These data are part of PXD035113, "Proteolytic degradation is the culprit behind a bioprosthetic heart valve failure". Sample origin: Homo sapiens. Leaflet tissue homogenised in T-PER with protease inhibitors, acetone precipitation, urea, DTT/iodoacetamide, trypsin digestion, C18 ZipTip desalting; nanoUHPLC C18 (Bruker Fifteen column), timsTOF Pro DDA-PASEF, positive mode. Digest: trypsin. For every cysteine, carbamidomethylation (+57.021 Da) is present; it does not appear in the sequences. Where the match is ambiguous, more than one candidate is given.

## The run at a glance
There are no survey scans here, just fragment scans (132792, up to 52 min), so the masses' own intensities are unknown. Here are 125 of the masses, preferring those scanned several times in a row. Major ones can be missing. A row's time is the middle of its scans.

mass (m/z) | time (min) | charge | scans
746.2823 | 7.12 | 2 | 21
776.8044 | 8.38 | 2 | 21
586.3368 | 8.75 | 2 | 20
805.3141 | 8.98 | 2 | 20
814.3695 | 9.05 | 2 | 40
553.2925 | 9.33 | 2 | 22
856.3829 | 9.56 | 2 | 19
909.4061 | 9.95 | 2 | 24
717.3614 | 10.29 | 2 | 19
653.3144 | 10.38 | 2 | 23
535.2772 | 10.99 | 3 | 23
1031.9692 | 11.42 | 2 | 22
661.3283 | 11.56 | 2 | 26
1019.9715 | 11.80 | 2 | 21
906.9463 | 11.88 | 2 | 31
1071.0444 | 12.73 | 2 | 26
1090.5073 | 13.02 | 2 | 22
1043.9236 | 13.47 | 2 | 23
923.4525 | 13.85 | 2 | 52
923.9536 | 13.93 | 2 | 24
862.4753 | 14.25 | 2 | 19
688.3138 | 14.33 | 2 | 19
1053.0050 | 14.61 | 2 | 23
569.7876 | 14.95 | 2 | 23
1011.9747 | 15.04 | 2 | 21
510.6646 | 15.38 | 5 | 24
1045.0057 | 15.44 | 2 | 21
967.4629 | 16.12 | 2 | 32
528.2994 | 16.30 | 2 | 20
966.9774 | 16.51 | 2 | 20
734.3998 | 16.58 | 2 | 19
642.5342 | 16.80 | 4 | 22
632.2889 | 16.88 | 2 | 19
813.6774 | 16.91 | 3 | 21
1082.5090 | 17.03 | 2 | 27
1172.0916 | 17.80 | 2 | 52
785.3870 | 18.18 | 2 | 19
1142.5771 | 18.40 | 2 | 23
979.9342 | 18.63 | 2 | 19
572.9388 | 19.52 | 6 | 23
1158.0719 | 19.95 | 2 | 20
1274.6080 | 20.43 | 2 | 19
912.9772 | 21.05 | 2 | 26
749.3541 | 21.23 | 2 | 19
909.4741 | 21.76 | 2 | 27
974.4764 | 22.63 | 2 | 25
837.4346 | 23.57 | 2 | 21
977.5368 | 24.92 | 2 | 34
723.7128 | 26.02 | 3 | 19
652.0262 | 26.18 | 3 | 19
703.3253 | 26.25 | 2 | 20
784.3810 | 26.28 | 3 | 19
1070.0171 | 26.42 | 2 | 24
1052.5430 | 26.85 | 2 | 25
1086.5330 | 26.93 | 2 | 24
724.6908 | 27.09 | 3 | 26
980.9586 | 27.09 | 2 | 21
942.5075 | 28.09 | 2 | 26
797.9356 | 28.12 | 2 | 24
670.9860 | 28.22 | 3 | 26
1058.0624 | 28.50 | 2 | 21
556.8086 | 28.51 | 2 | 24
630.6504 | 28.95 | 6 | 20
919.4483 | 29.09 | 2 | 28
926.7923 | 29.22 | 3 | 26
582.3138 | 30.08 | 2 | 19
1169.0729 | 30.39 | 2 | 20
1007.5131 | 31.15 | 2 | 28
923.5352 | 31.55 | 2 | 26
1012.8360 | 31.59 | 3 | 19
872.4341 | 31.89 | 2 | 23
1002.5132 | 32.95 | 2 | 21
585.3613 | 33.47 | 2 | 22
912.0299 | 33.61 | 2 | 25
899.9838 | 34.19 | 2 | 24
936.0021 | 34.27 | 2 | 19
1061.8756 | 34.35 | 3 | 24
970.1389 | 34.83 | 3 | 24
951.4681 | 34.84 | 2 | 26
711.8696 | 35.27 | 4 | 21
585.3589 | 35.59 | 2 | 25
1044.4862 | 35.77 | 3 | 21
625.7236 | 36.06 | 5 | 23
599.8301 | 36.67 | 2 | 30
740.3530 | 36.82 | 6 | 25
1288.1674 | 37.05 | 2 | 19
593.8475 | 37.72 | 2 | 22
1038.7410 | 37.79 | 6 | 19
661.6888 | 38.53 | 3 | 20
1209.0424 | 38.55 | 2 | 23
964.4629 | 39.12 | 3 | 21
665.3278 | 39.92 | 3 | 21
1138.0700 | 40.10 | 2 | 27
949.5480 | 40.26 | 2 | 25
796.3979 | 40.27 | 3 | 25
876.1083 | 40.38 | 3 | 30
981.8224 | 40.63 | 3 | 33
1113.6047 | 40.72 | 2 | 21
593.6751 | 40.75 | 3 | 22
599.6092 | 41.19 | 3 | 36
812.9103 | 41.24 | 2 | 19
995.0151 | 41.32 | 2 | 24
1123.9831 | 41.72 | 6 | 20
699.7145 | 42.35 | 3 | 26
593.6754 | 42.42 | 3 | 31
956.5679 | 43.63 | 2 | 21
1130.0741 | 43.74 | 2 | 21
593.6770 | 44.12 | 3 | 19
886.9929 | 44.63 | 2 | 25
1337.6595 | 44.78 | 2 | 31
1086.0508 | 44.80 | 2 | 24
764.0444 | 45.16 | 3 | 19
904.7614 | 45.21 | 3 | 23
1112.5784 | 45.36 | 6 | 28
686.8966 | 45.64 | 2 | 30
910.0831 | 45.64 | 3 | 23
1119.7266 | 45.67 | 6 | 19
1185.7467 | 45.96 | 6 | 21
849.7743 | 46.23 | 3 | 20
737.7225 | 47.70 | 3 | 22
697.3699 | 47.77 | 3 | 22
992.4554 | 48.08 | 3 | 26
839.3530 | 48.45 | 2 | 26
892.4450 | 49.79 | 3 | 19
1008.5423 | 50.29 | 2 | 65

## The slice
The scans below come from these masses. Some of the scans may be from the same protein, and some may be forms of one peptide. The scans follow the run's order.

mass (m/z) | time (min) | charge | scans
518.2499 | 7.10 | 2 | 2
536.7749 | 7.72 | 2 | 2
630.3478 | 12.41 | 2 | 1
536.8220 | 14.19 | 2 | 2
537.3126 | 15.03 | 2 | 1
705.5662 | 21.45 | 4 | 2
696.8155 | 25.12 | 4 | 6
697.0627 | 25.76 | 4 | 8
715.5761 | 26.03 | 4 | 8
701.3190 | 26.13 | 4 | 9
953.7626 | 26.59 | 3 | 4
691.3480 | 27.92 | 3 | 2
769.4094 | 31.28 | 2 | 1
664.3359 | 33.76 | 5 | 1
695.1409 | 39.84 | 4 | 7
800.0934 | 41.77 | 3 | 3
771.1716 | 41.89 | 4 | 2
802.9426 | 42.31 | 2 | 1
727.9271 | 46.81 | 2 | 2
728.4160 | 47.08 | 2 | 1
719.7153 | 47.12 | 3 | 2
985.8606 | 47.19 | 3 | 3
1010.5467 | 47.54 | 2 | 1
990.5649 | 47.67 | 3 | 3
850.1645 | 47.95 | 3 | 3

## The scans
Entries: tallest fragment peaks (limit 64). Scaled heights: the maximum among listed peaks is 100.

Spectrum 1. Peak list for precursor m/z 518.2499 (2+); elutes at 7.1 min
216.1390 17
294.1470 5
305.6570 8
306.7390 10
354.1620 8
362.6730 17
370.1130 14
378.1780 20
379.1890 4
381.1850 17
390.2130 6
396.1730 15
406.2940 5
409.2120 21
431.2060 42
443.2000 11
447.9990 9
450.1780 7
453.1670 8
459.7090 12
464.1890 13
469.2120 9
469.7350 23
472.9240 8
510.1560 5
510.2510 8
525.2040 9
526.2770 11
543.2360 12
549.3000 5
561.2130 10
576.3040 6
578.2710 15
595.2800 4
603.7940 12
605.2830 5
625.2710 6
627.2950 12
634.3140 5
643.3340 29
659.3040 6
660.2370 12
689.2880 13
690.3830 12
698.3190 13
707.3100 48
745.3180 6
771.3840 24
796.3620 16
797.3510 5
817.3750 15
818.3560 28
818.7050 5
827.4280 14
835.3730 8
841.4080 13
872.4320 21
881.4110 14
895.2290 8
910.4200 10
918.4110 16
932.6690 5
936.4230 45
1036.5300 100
Suggested sequence: VTQEFHM(ox)K, 99%
From: Apolipoprotein B-100 (APOB, P04114)
Peak identities: 294.1470 (y2), 354.1620 (y5++), 362.6730 (b6-H2O++), 431.2060 (y3), 459.7090 (y7-H2O++), 561.2130 (int(EFHM(ox))), 578.2710 (y4), 605.2830 (b5), 707.3100 (y5), 817.3750 (y6-H2O), 818.3560 (y6-NH3), 835.3730 (y6), 918.4110 (y7-H2O), 936.4230 (y7)

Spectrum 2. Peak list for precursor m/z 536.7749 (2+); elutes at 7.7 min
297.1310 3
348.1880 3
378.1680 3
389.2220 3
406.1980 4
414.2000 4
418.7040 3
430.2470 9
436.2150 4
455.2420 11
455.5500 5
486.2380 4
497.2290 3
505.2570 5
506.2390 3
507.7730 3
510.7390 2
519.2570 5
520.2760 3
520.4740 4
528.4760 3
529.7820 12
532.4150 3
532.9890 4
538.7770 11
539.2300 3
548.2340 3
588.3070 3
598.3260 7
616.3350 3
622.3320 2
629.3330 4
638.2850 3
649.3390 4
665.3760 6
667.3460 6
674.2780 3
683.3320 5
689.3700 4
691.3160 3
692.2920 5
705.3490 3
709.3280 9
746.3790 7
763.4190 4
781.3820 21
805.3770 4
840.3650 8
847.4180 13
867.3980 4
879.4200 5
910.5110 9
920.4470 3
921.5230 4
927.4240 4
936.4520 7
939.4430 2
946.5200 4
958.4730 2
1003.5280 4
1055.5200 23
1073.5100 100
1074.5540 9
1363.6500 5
Suggested sequence: YKNFATSNK, 90%
From: Apolipoprotein B-100 (APOB, P04114)
Peak identities: 348.1880 (y3), 455.2420 (y8++), 520.2760 (y5), 649.3390 (y6-H2O), 667.3460 (y6), 781.3820 (y7)
Likely co-fragmented peptide: HGSNIEAMSK (2+, m/z 537.26): 638.2850 (b6), 709.3280 (b7), 840.3650 (b8), 879.4200 (y8), 936.4520 (y9)

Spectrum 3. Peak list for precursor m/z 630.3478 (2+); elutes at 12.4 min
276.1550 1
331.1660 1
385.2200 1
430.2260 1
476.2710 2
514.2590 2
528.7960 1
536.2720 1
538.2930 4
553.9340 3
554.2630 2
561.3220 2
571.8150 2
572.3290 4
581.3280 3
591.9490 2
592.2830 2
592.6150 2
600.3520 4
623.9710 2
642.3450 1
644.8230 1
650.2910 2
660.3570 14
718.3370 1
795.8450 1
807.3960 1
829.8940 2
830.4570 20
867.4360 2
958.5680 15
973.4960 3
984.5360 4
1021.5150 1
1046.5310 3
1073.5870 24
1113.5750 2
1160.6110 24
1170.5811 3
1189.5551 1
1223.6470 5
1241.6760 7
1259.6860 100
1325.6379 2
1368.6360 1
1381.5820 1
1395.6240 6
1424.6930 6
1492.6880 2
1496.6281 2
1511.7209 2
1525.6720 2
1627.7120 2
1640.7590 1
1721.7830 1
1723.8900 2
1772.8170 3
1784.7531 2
Suggested sequence: VSN(deam)KGLPSSIEK, 98%
From: Immunoglobulin heavy constant gamma 4 (IGHG4, P01861)
Peak identities: 276.1550 (y2), 430.2260 (b4), 476.2710 (y4), 571.8150 (y11-H2O++), 642.3450 (y6-H2O), 660.3570 (y6), 830.4570 (y8), 958.5680 (y9), 984.5360 (b10), 1073.5870 (y10), 1113.5750 (b11), 1160.6110 (y11), 1259.6860 (precursor)

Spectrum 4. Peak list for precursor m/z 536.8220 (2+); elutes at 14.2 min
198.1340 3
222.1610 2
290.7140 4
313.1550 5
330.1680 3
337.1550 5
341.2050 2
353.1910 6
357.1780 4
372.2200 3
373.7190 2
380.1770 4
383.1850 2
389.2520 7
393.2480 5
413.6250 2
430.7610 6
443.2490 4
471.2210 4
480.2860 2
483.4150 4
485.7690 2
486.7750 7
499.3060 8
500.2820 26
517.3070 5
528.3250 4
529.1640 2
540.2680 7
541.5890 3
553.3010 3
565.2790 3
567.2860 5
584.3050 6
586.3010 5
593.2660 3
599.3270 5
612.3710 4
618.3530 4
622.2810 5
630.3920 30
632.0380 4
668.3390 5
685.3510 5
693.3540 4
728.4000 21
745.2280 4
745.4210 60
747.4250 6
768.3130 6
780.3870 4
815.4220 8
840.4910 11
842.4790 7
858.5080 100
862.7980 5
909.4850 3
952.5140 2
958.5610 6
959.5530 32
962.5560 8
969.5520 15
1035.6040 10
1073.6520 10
Suggested sequence: LTLDIQNKK, 99%
From: Apolipoprotein B-100 (APOB, P04114)
Peak identities: 330.1680 (int(TLD)), 357.1780 (int(DIQ)), 372.2200 (y3-NH3), 389.2520 (y3), 443.2490 (b4), 471.2210 (int(DIQN)), 480.2860 (y8++), 500.2820 (y4-NH3), 517.3070 (y4), 630.3920 (y5), 728.4000 (y6-NH3), 745.4210 (y6), 840.4910 (y7-H2O), 858.5080 (y7), 959.5530 (y8)

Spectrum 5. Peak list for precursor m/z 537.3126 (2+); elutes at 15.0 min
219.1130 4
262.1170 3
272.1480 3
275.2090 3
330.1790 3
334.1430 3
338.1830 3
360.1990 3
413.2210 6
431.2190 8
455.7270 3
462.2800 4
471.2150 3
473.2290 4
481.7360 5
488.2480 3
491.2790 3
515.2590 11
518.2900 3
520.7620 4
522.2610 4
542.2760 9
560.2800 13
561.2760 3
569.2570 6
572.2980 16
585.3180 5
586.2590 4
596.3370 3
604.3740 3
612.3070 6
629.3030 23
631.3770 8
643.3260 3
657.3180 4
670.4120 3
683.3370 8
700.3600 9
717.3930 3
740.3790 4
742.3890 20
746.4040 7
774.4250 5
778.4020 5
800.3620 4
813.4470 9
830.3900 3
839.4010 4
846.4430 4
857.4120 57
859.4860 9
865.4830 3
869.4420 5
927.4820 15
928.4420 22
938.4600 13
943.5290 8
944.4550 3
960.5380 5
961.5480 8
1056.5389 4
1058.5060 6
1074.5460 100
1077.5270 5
Suggested sequence: LTLDIQN(deam)KK, 50%; LTLDIQ(deam)NKK, 40%
From: Apolipoprotein B-100 (APOB, P04114)
Peak identities (first sequence): 275.2090 (y2), 518.2900 (y4), 631.3770 (y5), 746.4040 (y6), 859.4860 (y7), 960.5380 (y8)

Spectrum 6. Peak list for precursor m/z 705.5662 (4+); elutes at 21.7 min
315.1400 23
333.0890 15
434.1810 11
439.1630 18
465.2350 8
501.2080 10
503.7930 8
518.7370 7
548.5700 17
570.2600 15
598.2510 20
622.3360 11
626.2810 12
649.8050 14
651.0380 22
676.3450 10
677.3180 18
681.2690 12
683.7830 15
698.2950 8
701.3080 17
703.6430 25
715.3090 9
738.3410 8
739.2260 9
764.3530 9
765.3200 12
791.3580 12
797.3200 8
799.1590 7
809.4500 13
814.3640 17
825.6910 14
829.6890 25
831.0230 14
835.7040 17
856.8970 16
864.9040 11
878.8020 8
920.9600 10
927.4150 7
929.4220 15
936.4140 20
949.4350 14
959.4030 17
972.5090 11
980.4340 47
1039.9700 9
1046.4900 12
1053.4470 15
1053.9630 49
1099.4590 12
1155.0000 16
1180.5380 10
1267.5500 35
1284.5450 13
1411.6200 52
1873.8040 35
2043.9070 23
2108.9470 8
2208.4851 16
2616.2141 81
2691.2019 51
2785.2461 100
Suggested sequence: WQEGNVFSCSVM(ox)HEALHNHYTQ(deam)K, 35%; WQEGNVFSCSVM(ox)HEALHN(deam)HYTQK, 15%
From: Immunoglobulin heavy constant gamma 4 (IGHG4, P01861), if the peptide is right
Peak identities (first sequence): 315.1400 (b2), 501.2080 (b4), 677.3180 (y5), 701.3080 (precursor-NH3++++), 791.3580 (y6), 835.7040 (y21+++), 927.4150 (y15-H2O++), 936.4140 (y15++), 1053.4470 (y17++), 1873.8040 (b16-H2O)

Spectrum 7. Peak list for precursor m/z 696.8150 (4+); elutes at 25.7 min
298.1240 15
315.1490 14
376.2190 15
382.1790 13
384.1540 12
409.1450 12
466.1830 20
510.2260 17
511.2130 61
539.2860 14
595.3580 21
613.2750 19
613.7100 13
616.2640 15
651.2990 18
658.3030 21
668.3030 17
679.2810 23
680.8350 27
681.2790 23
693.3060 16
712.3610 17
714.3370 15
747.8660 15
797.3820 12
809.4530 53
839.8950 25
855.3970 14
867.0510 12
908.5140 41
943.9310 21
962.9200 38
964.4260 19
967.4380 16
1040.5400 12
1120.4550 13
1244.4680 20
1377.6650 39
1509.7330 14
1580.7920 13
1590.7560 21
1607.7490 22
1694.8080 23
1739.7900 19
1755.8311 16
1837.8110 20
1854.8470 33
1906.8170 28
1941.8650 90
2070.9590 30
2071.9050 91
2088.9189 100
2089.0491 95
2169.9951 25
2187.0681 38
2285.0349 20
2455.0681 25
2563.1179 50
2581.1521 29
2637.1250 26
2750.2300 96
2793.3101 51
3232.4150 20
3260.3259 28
Suggested sequence: unidentified

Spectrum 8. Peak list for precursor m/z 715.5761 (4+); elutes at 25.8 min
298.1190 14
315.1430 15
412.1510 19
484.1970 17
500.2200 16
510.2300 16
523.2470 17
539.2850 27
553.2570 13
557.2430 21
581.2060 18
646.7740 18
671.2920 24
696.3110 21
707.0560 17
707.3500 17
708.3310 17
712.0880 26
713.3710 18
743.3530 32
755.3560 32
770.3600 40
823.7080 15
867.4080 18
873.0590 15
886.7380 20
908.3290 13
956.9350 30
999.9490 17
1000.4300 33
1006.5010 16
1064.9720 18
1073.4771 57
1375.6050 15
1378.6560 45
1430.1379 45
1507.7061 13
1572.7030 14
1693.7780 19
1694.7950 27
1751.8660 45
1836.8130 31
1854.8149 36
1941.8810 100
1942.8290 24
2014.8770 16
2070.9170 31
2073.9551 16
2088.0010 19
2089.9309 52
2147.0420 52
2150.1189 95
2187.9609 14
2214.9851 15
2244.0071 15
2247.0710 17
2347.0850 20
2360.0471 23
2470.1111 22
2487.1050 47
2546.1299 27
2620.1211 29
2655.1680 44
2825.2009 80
Suggested sequence: unknown

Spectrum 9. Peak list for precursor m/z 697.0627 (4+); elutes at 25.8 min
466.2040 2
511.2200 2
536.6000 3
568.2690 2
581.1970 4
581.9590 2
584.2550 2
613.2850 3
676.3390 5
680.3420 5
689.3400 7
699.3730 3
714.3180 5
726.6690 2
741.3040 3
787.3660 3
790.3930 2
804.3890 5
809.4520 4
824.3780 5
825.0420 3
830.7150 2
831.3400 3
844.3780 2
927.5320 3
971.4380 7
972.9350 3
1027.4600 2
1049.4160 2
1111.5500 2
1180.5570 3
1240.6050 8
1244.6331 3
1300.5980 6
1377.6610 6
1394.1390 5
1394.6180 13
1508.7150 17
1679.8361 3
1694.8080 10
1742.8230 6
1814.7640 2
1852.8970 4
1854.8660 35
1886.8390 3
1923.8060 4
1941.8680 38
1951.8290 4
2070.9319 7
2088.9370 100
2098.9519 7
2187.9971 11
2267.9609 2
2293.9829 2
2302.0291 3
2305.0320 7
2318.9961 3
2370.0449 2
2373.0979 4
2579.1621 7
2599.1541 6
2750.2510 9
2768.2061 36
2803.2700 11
Suggested sequence: WQEGN(-nh3)VFSCSVMHEALHNHYTQK, 55%; WQ(-nh3)EGNVFSCSVMHEALHNHYTQK, 20%
From: Immunoglobulin heavy constant gamma 4 (IGHG4, P01861), if the peptide is right
Peak identities (first sequence): 536.6000 (y13+++), 581.1970 (b5-NH3), 676.3390 (y5), 680.3420 (y11-H2O++), 689.3400 (y11++), 790.3930 (y6), 804.3890 (y13++), 824.3780 (y21+++), 844.3780 (b7), 971.4380 (y16++), 1111.5500 (y9), 1240.6050 (y10), 1377.6610 (y11), 1508.7150 (y12), 1694.8080 (y14), 1854.8660 (y15), 1941.8680 (y16), 2070.9319 (y17-H2O), 2088.9370 (y17), 2187.9971 (y18), 2267.9609 (y19-NH3), 2599.1541 (y22)

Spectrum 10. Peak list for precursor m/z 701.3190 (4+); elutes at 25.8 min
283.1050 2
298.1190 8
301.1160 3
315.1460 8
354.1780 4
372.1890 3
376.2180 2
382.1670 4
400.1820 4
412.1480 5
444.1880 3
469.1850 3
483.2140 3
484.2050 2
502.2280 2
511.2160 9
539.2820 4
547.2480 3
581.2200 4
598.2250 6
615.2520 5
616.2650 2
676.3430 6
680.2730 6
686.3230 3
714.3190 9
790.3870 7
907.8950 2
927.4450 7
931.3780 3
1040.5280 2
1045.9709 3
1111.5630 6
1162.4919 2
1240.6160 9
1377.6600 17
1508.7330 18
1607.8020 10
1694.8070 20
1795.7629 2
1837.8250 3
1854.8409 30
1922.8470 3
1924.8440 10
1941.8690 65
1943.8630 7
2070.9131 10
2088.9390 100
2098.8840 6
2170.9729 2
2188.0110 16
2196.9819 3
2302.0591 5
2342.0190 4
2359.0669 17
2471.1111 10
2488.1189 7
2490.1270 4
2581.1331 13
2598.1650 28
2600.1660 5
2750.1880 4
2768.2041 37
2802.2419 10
Suggested sequence: WQEGNVFSCSVMHEALHNHYTQK, 99%
From: Immunoglobulin heavy constant gamma 4 (IGHG4, P01861)
Peak identities: 283.1050 (int(EGN-H2O)), 298.1190 (b2-NH3), 301.1160 (int(EGN)), 315.1460 (b2), 376.2180 (y3), 400.1820 (int(EGNV)), 444.1880 (b3), 469.1850 (int(MHEA)), 539.2820 (y4), 598.2250 (b5-NH3), 615.2520 (b5), 676.3430 (y5), 686.3230 (a6), 714.3190 (b6), 790.3870 (y6), 927.4450 (y7), 1040.5280 (y8), 1111.5630 (y9), 1240.6160 (y10), 1377.6600 (y11), 1694.8070 (y14), 1837.8250 (y15-NH3), 1854.8409 (y15), 1924.8440 (y16-NH3), 1941.8690 (y16), 2070.9131 (y17-H2O), 2088.9390 (y17), 2170.9729 (y18-NH3), 2188.0110 (y18), 2302.0591 (y19), 2342.0190 (y20-NH3), 2359.0669 (y20), 2471.1111 (y21-NH3), 2488.1189 (y21), 2598.1650 (y22-H2O), 2802.2419 (precursor)

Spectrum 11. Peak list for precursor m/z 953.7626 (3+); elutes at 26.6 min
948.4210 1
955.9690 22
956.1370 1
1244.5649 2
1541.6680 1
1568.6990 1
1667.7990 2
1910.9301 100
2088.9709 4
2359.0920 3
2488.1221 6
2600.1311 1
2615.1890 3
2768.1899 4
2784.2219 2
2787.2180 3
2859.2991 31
Suggested sequence: no peptide assigned

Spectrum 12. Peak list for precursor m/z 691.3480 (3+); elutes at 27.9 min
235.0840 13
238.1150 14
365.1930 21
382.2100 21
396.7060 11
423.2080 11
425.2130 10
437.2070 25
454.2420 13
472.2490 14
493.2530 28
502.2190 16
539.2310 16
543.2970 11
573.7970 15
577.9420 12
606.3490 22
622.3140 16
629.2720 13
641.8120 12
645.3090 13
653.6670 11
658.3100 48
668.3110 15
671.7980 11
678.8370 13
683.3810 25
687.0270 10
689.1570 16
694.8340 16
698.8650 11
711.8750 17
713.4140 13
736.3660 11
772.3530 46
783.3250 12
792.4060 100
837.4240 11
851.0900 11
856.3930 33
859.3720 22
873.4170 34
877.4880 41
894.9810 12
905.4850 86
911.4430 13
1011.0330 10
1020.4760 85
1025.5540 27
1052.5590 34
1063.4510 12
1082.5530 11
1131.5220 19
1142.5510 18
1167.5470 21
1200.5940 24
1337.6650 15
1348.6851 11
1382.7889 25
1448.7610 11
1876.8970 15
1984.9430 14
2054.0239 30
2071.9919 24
Suggested sequence: NHLQLEGLFFTNGEHTSK, 99%
From: Apolipoprotein B-100 (APOB, P04114)
Peak identities: 235.0840 (b2-NH3), 365.1930 (b3), 396.7060 (b7++), 437.2070 (y8++), 454.2420 (y4-H2O), 472.2490 (y4), 493.2530 (b4), 502.2190 (y9-NH3++), 658.3100 (y6), 698.8650 (b12-H2O++), 736.3660 (b13++), 772.3530 (y7), 792.4060 (b7), 856.3930 (y8-NH3), 873.4170 (y8), 877.4880 (a8), 905.4850 (b8), 911.4430 (b16-NH3++), 1020.4760 (y9), 1052.5590 (b9), 1167.5470 (y10), 1337.6650 (y12)

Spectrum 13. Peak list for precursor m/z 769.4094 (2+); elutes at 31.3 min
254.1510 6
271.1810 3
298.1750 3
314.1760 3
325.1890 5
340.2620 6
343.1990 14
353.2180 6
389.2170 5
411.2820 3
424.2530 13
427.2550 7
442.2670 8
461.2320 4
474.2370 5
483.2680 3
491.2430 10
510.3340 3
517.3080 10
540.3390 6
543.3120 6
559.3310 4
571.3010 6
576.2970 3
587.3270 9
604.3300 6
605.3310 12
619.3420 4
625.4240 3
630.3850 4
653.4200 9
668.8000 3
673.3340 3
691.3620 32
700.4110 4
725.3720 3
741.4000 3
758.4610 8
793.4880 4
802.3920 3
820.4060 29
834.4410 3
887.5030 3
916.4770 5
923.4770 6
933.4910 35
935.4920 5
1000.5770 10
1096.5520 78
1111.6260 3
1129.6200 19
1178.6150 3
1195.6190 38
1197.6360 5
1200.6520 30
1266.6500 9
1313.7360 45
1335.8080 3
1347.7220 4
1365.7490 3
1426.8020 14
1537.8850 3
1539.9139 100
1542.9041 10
Suggested sequence: ATVAVYLESLQDTK, 99%
From: Apolipoprotein B-100 (APOB, P04114)
Peak identities: 254.1510 (b3-H2O), 325.1890 (b4-H2O), 343.1990 (b4), 424.2530 (b5-H2O), 442.2670 (b5), 491.2430 (y4), 587.3270 (b6-H2O), 604.3300 (y5), 605.3310 (b6), 691.3620 (y6), 700.4110 (b7-H2O), 725.3720 (y13-NH3++), 802.3920 (y7-H2O), 820.4060 (y7), 916.4770 (b9-H2O), 933.4910 (y8), 1096.5520 (y9), 1195.6190 (y10), 1266.6500 (y11), 1347.7220 (y12-H2O)

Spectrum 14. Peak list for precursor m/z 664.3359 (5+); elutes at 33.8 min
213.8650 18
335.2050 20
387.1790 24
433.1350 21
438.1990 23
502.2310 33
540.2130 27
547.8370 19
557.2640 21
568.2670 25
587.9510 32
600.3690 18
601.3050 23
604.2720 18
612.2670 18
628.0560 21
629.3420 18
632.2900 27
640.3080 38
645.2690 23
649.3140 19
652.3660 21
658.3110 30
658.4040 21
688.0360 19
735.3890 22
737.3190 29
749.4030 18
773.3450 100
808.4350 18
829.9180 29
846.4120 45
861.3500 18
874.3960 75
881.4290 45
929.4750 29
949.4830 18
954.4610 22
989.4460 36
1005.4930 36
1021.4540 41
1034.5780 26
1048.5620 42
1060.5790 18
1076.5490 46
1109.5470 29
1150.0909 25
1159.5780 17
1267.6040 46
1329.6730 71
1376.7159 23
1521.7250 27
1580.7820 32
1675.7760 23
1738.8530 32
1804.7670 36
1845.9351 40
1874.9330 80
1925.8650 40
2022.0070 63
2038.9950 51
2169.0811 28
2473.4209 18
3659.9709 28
Suggested sequence: IYSLWEHSTKNHLQLEGLFFTN(deam)GEHTSK, 90%
From: Apolipoprotein B-100 (APOB, P04114)
Peak identities: 387.1790 (y7++), 502.2310 (y9-H2O++), 601.3050 (y5), 640.3080 (y6-H2O), 658.3110 (y6), 773.3450 (y7), 846.4120 (y15-NH3++), 874.3960 (y8), 929.4750 (b7), 949.4830 (b24+++), 1021.4540 (y9), 1580.7820 (y14)

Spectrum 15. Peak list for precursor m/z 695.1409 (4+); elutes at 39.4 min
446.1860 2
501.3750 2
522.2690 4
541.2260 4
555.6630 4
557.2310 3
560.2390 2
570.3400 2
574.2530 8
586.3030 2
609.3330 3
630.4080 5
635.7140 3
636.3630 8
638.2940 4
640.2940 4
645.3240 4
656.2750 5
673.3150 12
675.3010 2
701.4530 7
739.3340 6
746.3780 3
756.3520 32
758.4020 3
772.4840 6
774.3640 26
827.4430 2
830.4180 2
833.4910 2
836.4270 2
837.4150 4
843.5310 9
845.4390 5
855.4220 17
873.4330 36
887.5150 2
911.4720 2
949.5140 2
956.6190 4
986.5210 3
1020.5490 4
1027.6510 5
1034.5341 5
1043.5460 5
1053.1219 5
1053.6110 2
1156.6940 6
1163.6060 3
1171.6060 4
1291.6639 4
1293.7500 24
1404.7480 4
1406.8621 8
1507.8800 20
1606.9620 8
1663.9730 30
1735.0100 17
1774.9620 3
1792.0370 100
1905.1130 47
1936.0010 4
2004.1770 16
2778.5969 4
Suggested sequence: SKDDQVTVIGAGVTLHEALAAAELLKK, 99%
From: Transketolase (TKT, P29401)
Peak identities: 446.1860 (b4), 501.3750 (y4), 522.2690 (b10++), 557.2310 (b5-NH3), 570.3400 (y11-NH3++), 574.2530 (b5), 586.3030 (b12++), 630.4080 (y5), 635.7140 (y19+++), 645.3240 (a6), 673.3150 (b6), 701.4530 (y6), 756.3520 (b7-H2O), 772.4840 (y7), 774.3640 (b7), 843.5310 (y8), 845.4390 (a8), 855.4220 (b8-H2O), 873.4330 (b8), 887.5150 (y18-H2O++), 911.4720 (b18++), 956.6190 (y9), 986.5210 (b9), 1027.6510 (y10), 1043.5460 (b10), 1053.1219 (y21++), 1156.6940 (y11), 1171.6060 (b12), 1293.7500 (y12), 1406.8621 (y13), 1507.8800 (y14), 1606.9620 (y15), 1663.9730 (y16), 1735.0100 (y17), 1792.0370 (y18), 1905.1130 (y19), 2004.1770 (y20)

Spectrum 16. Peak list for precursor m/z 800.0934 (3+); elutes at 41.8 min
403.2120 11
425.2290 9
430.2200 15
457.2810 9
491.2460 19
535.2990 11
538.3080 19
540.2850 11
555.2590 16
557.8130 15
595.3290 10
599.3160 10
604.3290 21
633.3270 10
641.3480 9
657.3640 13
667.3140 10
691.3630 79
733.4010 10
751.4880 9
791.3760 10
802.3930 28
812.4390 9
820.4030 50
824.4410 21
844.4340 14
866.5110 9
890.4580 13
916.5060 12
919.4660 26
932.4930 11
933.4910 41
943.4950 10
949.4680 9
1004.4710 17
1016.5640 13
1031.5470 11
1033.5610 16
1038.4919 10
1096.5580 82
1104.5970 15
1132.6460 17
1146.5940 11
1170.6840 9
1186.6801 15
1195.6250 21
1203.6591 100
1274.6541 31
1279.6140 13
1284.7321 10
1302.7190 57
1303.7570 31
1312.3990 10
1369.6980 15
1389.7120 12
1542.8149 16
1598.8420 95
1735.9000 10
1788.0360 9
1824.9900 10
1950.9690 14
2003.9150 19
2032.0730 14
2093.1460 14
Relative to scan 13, this peptide measures about 860.45 Da heavier. Recurring here: scan 13's y4, y5, y6, y7, y8, y9 and y10. Moved by the same mass: scan 13's b4 to 1203.6591 (b11 here), b5 to 1302.7190 (b12 here).
Suggested sequence: LFLEETKATVAVYLESLQDTK, 99%
From: Apolipoprotein B-100 (APOB, P04114)
Peak identities: 491.2460 (y4), 557.8130 (b10-H2O++), 604.3290 (y5), 691.3630 (y6), 733.4010 (b13++), 802.3930 (y7-H2O), 820.4030 (y7), 824.4410 (y15-H2O++), 844.4340 (b7-NH3), 932.4930 (b8), 933.4910 (y8), 1033.5610 (b9), 1096.5580 (y9), 1132.6460 (b10), 1195.6250 (y10), 1203.6591 (b11), 1284.7321 (b12-H2O), 1302.7190 (b12)

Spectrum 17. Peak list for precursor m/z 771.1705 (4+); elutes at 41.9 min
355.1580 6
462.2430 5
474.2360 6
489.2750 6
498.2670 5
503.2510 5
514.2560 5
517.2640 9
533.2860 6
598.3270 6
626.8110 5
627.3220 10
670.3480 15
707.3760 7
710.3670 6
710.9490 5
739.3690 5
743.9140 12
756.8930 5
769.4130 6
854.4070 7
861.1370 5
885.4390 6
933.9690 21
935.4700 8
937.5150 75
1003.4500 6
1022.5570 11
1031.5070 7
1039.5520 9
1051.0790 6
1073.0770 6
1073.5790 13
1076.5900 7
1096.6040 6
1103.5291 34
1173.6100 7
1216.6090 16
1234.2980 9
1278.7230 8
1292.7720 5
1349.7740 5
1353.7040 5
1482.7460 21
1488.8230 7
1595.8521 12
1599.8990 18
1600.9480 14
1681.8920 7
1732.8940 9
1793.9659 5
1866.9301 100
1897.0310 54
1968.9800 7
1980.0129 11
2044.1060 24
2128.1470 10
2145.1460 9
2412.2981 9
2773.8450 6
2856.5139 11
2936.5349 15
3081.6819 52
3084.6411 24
Suggested sequence: TPALHFKSVGFHLPSREFQVPTFTIPK, 50%; DLFSTFTITRLQETTLVANQLREAASR, 10%
From: Apolipoprotein B-100 (APOB, P04114), if the peptide is right
Peak identities (first sequence): 1022.5570 (y17++), 1051.0790 (y18++), 1897.0310 (y16), 2044.1060 (y17), 3081.6819 (precursor)
Likely co-fragmented peptide: FLVHDSFWALPEQFLGNKVDSYGGSLR (4+, m/z 771.39): 489.2750 (y5), 739.3690 (y7), 1103.5291 (b9), 1216.6090 (b10), 1866.9301 (y17), 1980.0129 (y18)

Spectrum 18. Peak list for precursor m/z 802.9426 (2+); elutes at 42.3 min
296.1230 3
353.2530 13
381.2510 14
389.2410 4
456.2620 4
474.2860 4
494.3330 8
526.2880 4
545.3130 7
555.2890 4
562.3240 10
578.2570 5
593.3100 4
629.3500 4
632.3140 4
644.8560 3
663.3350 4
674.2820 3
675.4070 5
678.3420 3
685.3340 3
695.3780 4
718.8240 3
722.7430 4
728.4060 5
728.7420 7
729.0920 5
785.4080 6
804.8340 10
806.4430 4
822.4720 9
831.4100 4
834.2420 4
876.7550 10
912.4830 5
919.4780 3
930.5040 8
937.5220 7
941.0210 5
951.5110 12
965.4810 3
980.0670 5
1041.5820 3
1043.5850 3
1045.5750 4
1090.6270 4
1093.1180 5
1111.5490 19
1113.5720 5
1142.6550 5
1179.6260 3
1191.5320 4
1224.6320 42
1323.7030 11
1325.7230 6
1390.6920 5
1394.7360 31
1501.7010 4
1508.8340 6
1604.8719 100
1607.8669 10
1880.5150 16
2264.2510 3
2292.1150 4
Suggested sequence: PLAVLCEFISQSIK, 99%
From: Apolipoprotein B-100 (APOB, P04114)
Peak identities: 353.2530 (a4), 381.2510 (b4), 494.3330 (b5), 562.3240 (y5), 675.4070 (y6), 822.4720 (y7), 951.5110 (y8), 1111.5490 (y9), 1224.6320 (y10), 1323.7030 (y11), 1394.7360 (y12), 1604.8719 (precursor)

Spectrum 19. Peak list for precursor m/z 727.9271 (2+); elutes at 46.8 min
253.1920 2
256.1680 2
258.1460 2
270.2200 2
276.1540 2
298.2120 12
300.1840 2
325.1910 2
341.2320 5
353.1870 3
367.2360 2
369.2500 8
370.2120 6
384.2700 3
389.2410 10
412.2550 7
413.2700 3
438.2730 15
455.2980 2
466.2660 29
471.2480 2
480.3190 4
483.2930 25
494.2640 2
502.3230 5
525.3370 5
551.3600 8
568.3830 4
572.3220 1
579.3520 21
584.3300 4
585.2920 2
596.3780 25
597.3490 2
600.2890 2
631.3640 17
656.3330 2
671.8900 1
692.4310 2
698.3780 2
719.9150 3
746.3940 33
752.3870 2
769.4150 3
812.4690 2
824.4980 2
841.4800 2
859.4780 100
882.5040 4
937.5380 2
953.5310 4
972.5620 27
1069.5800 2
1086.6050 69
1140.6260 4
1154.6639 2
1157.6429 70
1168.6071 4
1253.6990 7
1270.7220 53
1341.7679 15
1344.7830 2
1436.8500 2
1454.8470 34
Suggested sequence: IAIANIIDEIIEK, 99%
From: Apolipoprotein B-100 (APOB, P04114)
Peak identities: 256.1680 (int(AIA)), 258.1460 (y2-H2O), 270.2200 (a3), 276.1540 (y2), 298.2120 (b3), 369.2500 (b4), 370.2120 (int(AIAN)), 389.2410 (y3), 412.2550 (int(IANI)), 455.2980 (a5), 466.2660 (b5-NH3), 471.2480 (int(IIDE)), 483.2930 (b5), 502.3230 (y4), 568.3830 (a6), 579.3520 (b6-NH3), 596.3780 (b6), 631.3640 (y5), 692.4310 (b7-NH3), 746.3940 (y6), 859.4780 (y7), 953.5310 (b9), 972.5620 (y8), 1069.5800 (y9-NH3), 1086.6050 (y9), 1140.6260 (y10-NH3), 1157.6429 (y10), 1253.6990 (y11-NH3), 1270.7220 (y11), 1341.7679 (y12), 1454.8470 (precursor)

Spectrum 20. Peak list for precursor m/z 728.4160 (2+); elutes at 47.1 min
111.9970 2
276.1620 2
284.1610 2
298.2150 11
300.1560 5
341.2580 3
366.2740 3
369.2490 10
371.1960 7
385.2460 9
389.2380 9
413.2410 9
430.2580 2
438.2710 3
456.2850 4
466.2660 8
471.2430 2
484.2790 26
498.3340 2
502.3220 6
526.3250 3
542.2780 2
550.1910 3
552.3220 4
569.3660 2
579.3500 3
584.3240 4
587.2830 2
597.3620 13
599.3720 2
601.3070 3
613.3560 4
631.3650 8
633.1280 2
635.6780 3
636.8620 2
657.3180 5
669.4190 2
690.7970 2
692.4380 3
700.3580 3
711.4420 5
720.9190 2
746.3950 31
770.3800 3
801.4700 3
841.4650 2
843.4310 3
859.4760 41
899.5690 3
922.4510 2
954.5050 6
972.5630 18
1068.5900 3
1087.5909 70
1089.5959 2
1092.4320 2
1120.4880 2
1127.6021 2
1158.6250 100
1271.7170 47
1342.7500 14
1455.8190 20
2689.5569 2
Compared with scan 19, the neutral mass is about 0.98 Da heavier. The peaks in common include that scan's b3, b4, y3, y4, y5, y6, y7 and y8. Moved by the same mass: that scan's b5 to 484.2790, b6 to 597.3620, b9 to 954.5050, y9 to 1087.5909, y10 to 1158.6250.
Suggested sequence: IAIAN(deam)IIDEIIEK, 99%
From: Apolipoprotein B-100 (APOB, P04114)
Peak identities: 298.2150 (b3), 300.1560 (int(IAN(deam))), 341.2580 (a4), 369.2490 (b4), 371.1960 (int(AIAN(deam))), 389.2380 (y3), 413.2410 (int(IAN(deam)I)), 456.2850 (a5), 466.2660 (b5-H2O), 471.2430 (int(IIDE)), 484.2790 (b5), 502.3220 (y4), 569.3660 (a6), 579.3500 (b6-H2O), 597.3620 (b6), 613.3560 (y5-H2O), 631.3650 (y5), 692.4380 (b7-H2O), 746.3950 (y6), 841.4650 (y7-H2O), 859.4760 (y7), 954.5050 (b9), 972.5630 (y8), 1087.5909 (y9), 1158.6250 (y10), 1271.7170 (y11), 1342.7500 (y12)

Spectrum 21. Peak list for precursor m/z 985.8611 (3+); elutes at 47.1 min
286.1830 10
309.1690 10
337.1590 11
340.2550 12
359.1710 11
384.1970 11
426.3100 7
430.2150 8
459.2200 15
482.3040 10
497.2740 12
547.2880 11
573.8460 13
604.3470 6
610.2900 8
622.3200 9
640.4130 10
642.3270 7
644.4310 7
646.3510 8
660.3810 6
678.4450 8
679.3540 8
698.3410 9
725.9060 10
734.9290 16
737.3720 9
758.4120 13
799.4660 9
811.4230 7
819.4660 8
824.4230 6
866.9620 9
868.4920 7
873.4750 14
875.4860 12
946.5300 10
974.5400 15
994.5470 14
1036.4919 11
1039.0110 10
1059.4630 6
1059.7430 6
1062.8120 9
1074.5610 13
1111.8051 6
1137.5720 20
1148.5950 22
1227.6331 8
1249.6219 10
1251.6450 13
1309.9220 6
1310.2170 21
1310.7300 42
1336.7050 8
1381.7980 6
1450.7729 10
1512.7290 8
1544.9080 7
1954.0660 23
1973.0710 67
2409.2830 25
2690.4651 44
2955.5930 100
Suggested sequence: no peptide assigned

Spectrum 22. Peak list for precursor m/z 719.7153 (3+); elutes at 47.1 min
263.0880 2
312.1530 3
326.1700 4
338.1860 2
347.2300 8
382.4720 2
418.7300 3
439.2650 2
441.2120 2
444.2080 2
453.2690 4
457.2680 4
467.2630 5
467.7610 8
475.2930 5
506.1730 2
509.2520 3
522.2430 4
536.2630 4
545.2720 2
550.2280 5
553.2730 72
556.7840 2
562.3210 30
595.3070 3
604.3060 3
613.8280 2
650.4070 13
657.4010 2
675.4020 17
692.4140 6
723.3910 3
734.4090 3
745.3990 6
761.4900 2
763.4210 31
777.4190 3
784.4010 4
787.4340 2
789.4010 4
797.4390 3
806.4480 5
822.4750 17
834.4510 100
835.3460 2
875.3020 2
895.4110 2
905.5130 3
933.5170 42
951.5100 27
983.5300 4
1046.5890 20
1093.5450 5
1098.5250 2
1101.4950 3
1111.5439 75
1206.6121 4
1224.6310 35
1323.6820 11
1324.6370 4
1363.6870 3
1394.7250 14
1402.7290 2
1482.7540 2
Compared with scan 18, this peptide measures about 552.25 Da heavier. Shared peaks include scan 18's y5, y6, y7, y8, y9, y10, y11 and y12. Shifted by that mass: scan 18's b4 to 933.5170 (b9 here), b5 to 1046.5890 (b10 here).
Suggested sequence: HSITNPLAVLCEFISQSIK, 99%
From: Apolipoprotein B-100 (APOB, P04114)
Peak identities: 338.1860 (b3), 347.2300 (y3), 457.2680 (y4-H2O), 467.2630 (b9++), 475.2930 (y4), 553.2730 (b5), 562.3210 (y5), 595.3070 (b11-NH3++), 604.3060 (y10-NH3++), 657.4010 (y6-H2O), 675.4020 (y6), 745.3990 (b7-H2O), 763.4210 (b7), 789.4010 (b14-H2O++), 806.4480 (a8), 822.4750 (y7), 834.4510 (b8), 933.5170 (b9), 951.5100 (y8), 1046.5890 (b10), 1093.5450 (y9-H2O), 1111.5439 (y9), 1206.6121 (b11), 1224.6310 (y10), 1323.6820 (y11), 1394.7250 (y12), 1482.7540 (b13)

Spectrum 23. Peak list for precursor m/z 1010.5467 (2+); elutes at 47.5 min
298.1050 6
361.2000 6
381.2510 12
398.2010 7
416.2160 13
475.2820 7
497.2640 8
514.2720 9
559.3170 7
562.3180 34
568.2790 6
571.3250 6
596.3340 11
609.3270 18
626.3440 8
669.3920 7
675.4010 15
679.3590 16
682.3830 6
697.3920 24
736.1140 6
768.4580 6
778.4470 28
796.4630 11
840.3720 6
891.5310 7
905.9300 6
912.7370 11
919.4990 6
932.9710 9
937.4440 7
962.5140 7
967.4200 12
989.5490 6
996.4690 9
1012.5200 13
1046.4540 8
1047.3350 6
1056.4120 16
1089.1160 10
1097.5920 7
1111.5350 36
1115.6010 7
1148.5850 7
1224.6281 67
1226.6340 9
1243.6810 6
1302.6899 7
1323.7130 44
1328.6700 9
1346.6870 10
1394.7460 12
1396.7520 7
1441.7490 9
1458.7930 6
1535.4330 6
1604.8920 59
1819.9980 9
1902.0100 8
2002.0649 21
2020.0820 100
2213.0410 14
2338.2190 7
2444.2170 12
Compared with scan 22, the neutral mass is about 137.05 Da lighter. Shared peaks include scan 22's y4, y5, y6, y9, y10 and y12. Moved by the same mass: scan 22's b8 to 697.3920 (b7 here), b9 to 796.4630 (b8 here).
Suggested sequence: SITNPLAVLCEFISQSIK, 99%
From: Apolipoprotein B-100 (APOB, P04114)
Peak identities: 381.2510 (int(PLAV)), 398.2010 (b4-H2O), 416.2160 (b4), 475.2820 (y4), 562.3180 (y5), 609.3270 (b6-NH3), 626.3440 (b6), 669.3920 (a7), 675.4010 (y6), 697.3920 (b7), 778.4470 (b8-H2O), 796.4630 (b8), 891.5310 (b9-H2O), 1111.5350 (y9), 1224.6281 (y10), 1323.7130 (y11), 1328.6700 (b12-NH3), 1394.7460 (y12), 1441.7490 (b13-NH3), 1458.7930 (b13), 1604.8920 (y14), 1819.9980 (y16), 2020.0820 (precursor)

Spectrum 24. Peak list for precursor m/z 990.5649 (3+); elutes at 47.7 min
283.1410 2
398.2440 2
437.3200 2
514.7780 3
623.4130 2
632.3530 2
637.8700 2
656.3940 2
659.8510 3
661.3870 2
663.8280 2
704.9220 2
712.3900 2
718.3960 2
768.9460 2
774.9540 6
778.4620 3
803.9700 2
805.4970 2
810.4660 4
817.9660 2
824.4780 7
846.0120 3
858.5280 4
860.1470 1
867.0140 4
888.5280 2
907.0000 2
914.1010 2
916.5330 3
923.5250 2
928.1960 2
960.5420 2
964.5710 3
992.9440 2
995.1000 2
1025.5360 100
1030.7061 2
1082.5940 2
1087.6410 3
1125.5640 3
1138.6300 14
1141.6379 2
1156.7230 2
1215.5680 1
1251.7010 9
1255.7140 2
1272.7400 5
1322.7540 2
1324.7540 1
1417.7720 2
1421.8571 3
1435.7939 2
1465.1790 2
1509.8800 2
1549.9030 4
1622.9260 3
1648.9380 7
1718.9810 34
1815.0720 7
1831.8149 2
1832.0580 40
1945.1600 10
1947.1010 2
Suggested sequence: VHANPLLIDVVTYLVALIPEPSAQQLR, 90%
From: Apolipoprotein B-100 (APOB, P04114)
Peak identities: 283.1410 (int(ANP)), 632.3530 (b6), 718.3960 (b13++), 774.9540 (b14++), 824.4780 (b15++), 858.5280 (b8), 916.5330 (b17++), 964.5710 (b18-NH3++), 1025.5360 (y9), 1138.6300 (y10), 1251.7010 (y11), 1255.7140 (b12-NH3), 1272.7400 (b12), 1322.7540 (y12), 1417.7720 (b13-H2O), 1435.7939 (b13), 1718.9810 (b16), 1815.0720 (b17-NH3), 1832.0580 (b17), 1945.1600 (b18)

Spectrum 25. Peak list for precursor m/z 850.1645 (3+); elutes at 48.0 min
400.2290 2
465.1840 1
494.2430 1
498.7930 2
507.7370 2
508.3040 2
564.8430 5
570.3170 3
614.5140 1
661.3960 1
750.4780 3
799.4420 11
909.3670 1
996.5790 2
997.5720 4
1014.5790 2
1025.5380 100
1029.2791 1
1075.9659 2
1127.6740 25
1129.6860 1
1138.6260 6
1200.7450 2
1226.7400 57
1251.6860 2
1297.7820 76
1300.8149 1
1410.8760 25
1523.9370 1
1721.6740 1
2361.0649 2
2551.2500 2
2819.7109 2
Against scan 24, this peptide measures about 421.20 Da lighter. The peaks in common include scan 24's y9 and y10. Shifted by that mass: scan 24's b13 to 1014.5790 (b9 here), b16 to 1297.7820 (b12 here), b17 to 1410.8760 (b13 here), b18 to 1523.9370 (b14 here).
Suggested sequence: PLLIDVVTYLVALIPEPSAQQLR, 90%
From: Apolipoprotein B-100 (APOB, P04114)
Peak identities: 400.2290 (y7++), 750.4780 (b7), 799.4420 (y7), 996.5790 (b9-H2O), 1014.5790 (b9), 1025.5380 (y9), 1127.6740 (b10), 1138.6260 (y10), 1226.7400 (b11), 1297.7820 (b12), 1410.8760 (b13), 1523.9370 (b14)

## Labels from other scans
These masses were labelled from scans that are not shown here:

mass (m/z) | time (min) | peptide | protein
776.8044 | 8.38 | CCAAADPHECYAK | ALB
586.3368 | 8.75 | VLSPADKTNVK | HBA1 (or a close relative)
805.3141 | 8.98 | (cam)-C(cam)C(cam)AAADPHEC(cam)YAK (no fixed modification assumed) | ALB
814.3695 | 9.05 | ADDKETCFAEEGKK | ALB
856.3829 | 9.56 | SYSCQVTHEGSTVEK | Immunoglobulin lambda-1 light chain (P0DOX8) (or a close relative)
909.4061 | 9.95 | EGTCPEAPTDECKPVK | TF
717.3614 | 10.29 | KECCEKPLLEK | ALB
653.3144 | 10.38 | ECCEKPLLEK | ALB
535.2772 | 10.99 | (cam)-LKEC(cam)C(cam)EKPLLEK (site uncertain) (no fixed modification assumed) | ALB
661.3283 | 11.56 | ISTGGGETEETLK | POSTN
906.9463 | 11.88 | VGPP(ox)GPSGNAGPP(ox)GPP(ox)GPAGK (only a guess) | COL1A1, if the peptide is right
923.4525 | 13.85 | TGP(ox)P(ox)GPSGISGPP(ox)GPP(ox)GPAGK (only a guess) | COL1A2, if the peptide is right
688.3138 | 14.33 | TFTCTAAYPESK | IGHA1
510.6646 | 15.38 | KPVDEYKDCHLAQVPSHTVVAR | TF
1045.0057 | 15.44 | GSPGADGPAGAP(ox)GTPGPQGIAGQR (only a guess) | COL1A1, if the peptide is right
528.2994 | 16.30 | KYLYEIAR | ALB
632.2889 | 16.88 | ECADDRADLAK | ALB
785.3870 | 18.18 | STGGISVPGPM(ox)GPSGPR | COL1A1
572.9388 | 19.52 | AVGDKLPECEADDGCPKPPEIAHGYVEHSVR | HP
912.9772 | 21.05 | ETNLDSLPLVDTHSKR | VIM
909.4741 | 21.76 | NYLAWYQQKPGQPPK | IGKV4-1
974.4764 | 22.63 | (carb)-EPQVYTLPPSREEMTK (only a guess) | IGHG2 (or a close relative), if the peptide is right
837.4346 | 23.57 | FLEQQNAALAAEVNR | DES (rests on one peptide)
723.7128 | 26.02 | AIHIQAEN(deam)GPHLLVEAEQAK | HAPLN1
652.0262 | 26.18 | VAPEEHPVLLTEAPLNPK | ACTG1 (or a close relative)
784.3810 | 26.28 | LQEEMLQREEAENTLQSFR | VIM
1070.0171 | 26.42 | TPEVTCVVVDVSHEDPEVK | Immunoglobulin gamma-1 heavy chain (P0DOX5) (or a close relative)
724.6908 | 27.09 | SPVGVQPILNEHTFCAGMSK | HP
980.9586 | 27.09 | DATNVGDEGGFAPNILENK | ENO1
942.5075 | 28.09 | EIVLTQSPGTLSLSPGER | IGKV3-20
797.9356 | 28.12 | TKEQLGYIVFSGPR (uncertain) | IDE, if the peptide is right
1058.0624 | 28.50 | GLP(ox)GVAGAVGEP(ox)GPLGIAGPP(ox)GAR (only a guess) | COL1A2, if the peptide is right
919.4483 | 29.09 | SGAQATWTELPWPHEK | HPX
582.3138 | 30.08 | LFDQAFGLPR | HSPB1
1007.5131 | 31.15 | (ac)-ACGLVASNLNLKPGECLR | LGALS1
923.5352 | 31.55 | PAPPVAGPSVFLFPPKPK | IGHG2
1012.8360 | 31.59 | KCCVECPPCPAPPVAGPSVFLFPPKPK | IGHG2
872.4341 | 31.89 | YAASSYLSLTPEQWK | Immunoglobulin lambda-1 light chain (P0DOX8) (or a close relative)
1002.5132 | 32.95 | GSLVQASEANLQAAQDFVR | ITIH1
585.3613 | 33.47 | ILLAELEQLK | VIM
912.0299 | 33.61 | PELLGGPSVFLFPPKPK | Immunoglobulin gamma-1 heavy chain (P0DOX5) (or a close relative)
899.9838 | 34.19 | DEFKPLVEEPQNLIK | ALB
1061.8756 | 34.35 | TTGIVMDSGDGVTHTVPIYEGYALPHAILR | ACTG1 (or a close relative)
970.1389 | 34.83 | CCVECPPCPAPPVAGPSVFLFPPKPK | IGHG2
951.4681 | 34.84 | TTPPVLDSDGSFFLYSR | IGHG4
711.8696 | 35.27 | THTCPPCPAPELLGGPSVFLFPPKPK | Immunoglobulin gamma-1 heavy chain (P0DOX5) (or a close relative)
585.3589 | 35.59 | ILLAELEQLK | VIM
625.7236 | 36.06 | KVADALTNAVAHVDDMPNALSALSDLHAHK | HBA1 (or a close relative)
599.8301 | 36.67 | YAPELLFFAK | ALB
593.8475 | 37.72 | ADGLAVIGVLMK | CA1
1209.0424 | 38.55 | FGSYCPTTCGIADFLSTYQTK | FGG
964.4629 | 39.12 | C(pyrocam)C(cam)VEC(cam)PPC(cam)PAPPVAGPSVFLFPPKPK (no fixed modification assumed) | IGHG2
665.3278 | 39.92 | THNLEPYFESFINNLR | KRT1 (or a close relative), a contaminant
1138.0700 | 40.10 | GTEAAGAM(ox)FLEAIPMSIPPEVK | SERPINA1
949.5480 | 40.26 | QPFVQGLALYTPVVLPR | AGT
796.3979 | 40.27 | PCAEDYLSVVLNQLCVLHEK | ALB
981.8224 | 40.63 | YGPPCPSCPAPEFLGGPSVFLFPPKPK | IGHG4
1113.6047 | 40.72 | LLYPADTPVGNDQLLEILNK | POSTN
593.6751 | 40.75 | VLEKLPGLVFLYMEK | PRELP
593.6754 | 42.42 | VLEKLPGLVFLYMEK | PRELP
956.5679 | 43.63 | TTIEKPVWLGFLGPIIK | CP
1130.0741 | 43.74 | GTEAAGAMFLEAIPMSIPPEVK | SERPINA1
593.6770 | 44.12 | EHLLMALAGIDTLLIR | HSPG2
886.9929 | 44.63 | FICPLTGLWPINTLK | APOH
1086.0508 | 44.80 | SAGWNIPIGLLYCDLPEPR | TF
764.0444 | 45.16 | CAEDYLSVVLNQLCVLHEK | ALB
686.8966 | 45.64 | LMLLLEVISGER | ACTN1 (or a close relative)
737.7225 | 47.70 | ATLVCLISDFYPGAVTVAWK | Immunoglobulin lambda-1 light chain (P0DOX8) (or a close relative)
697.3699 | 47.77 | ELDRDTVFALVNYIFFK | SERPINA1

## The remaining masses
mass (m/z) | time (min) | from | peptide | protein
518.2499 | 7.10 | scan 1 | VTQEFHM(ox)K | APOB
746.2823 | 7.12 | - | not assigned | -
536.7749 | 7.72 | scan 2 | YKNFATSNK | APOB
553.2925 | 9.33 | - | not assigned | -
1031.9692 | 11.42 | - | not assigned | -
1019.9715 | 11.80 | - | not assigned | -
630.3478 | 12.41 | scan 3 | VSN(deam)KGLPSSIEK | IGHG4
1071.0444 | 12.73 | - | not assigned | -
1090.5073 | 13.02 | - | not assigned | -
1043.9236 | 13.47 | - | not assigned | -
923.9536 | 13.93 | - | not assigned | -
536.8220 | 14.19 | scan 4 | LTLDIQNKK | APOB
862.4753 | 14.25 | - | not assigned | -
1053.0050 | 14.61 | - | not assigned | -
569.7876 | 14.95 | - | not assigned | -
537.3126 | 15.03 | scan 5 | LTLDIQN(deam)KK (site uncertain) | APOB
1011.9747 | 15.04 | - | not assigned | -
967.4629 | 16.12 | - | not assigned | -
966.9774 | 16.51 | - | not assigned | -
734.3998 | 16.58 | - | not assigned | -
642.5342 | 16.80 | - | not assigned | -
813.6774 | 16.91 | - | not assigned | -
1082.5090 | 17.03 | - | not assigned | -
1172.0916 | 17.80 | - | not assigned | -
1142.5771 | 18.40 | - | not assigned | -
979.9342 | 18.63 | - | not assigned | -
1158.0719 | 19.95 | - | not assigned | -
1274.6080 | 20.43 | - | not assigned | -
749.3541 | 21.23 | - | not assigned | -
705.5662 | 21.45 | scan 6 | WQEGNVFSCSVM(ox)HEALHNHYTQ(deam)K (only a guess) | IGHG4, if the peptide is right
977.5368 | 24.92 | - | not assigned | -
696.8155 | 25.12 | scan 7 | not assigned | -
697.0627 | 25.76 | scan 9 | WQEGN(-nh3)VFSCSVMHEALHNHYTQK (uncertain) | IGHG4, if the peptide is right
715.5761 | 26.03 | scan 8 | not assigned | -
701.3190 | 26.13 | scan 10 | WQEGNVFSCSVMHEALHNHYTQK | IGHG4
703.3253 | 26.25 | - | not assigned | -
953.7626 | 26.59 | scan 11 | not assigned | -
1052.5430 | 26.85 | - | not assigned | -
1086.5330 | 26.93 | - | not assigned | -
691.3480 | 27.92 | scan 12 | NHLQLEGLFFTNGEHTSK | APOB
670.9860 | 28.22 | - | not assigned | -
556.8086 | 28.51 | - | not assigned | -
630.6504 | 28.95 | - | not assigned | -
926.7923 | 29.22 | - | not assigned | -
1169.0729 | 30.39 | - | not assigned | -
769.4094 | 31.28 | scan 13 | ATVAVYLESLQDTK | APOB
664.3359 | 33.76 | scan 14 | IYSLWEHSTKNHLQLEGLFFTN(deam)GEHTSK | APOB
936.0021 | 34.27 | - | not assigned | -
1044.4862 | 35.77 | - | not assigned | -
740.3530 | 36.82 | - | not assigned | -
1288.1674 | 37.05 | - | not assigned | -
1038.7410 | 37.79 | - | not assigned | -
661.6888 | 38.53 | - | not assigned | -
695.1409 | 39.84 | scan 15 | SKDDQVTVIGAGVTLHEALAAAELLKK | TKT
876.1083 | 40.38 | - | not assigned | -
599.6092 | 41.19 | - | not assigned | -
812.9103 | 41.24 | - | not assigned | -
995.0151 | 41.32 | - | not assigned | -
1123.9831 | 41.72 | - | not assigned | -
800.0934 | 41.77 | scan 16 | LFLEETKATVAVYLESLQDTK | APOB
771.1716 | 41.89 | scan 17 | TPALHFKSVGFHLPSREFQVPTFTIPK (uncertain) | APOB, if the peptide is right
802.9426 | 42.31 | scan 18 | PLAVLCEFISQSIK | APOB
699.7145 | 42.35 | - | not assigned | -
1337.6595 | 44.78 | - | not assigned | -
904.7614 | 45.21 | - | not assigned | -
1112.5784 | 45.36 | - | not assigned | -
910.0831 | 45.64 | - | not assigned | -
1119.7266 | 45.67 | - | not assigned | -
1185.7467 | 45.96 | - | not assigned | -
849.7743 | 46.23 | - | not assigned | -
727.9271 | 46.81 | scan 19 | IAIANIIDEIIEK | APOB
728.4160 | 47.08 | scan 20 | IAIAN(deam)IIDEIIEK | APOB
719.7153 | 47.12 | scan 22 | HSITNPLAVLCEFISQSIK | APOB
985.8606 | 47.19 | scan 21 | not assigned | -
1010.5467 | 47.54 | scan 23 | SITNPLAVLCEFISQSIK | APOB
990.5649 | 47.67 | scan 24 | VHANPLLIDVVTYLVALIPEPSAQQLR | APOB
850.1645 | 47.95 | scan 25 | PLLIDVVTYLVALIPEPSAQQLR | APOB
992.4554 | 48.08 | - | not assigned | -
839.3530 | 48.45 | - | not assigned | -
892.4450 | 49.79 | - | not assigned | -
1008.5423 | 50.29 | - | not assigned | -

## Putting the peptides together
- Scans 1, 2, 4, 5, 12, 13, 14, 16, 18, 19, 20, 22, 23, 24 and 25: 13 peptides of Apolipoprotein B-100 (APOB, P04114). These scans cover residues 401-427, 1092-1100, 1578-1586, 2196-2208, 2468-2488, 3184-3202, 3559-3586 and 4178-4185 of its 4563 residues. Scan 17 may belong here too.
- Scans 3 and 10: 2 peptides of Immunoglobulin heavy constant gamma 4 (IGHG4, P01861). These scans cover residues 203-214 and 297-319 of its 396 residues. Scans 6 and 9 may belong here too.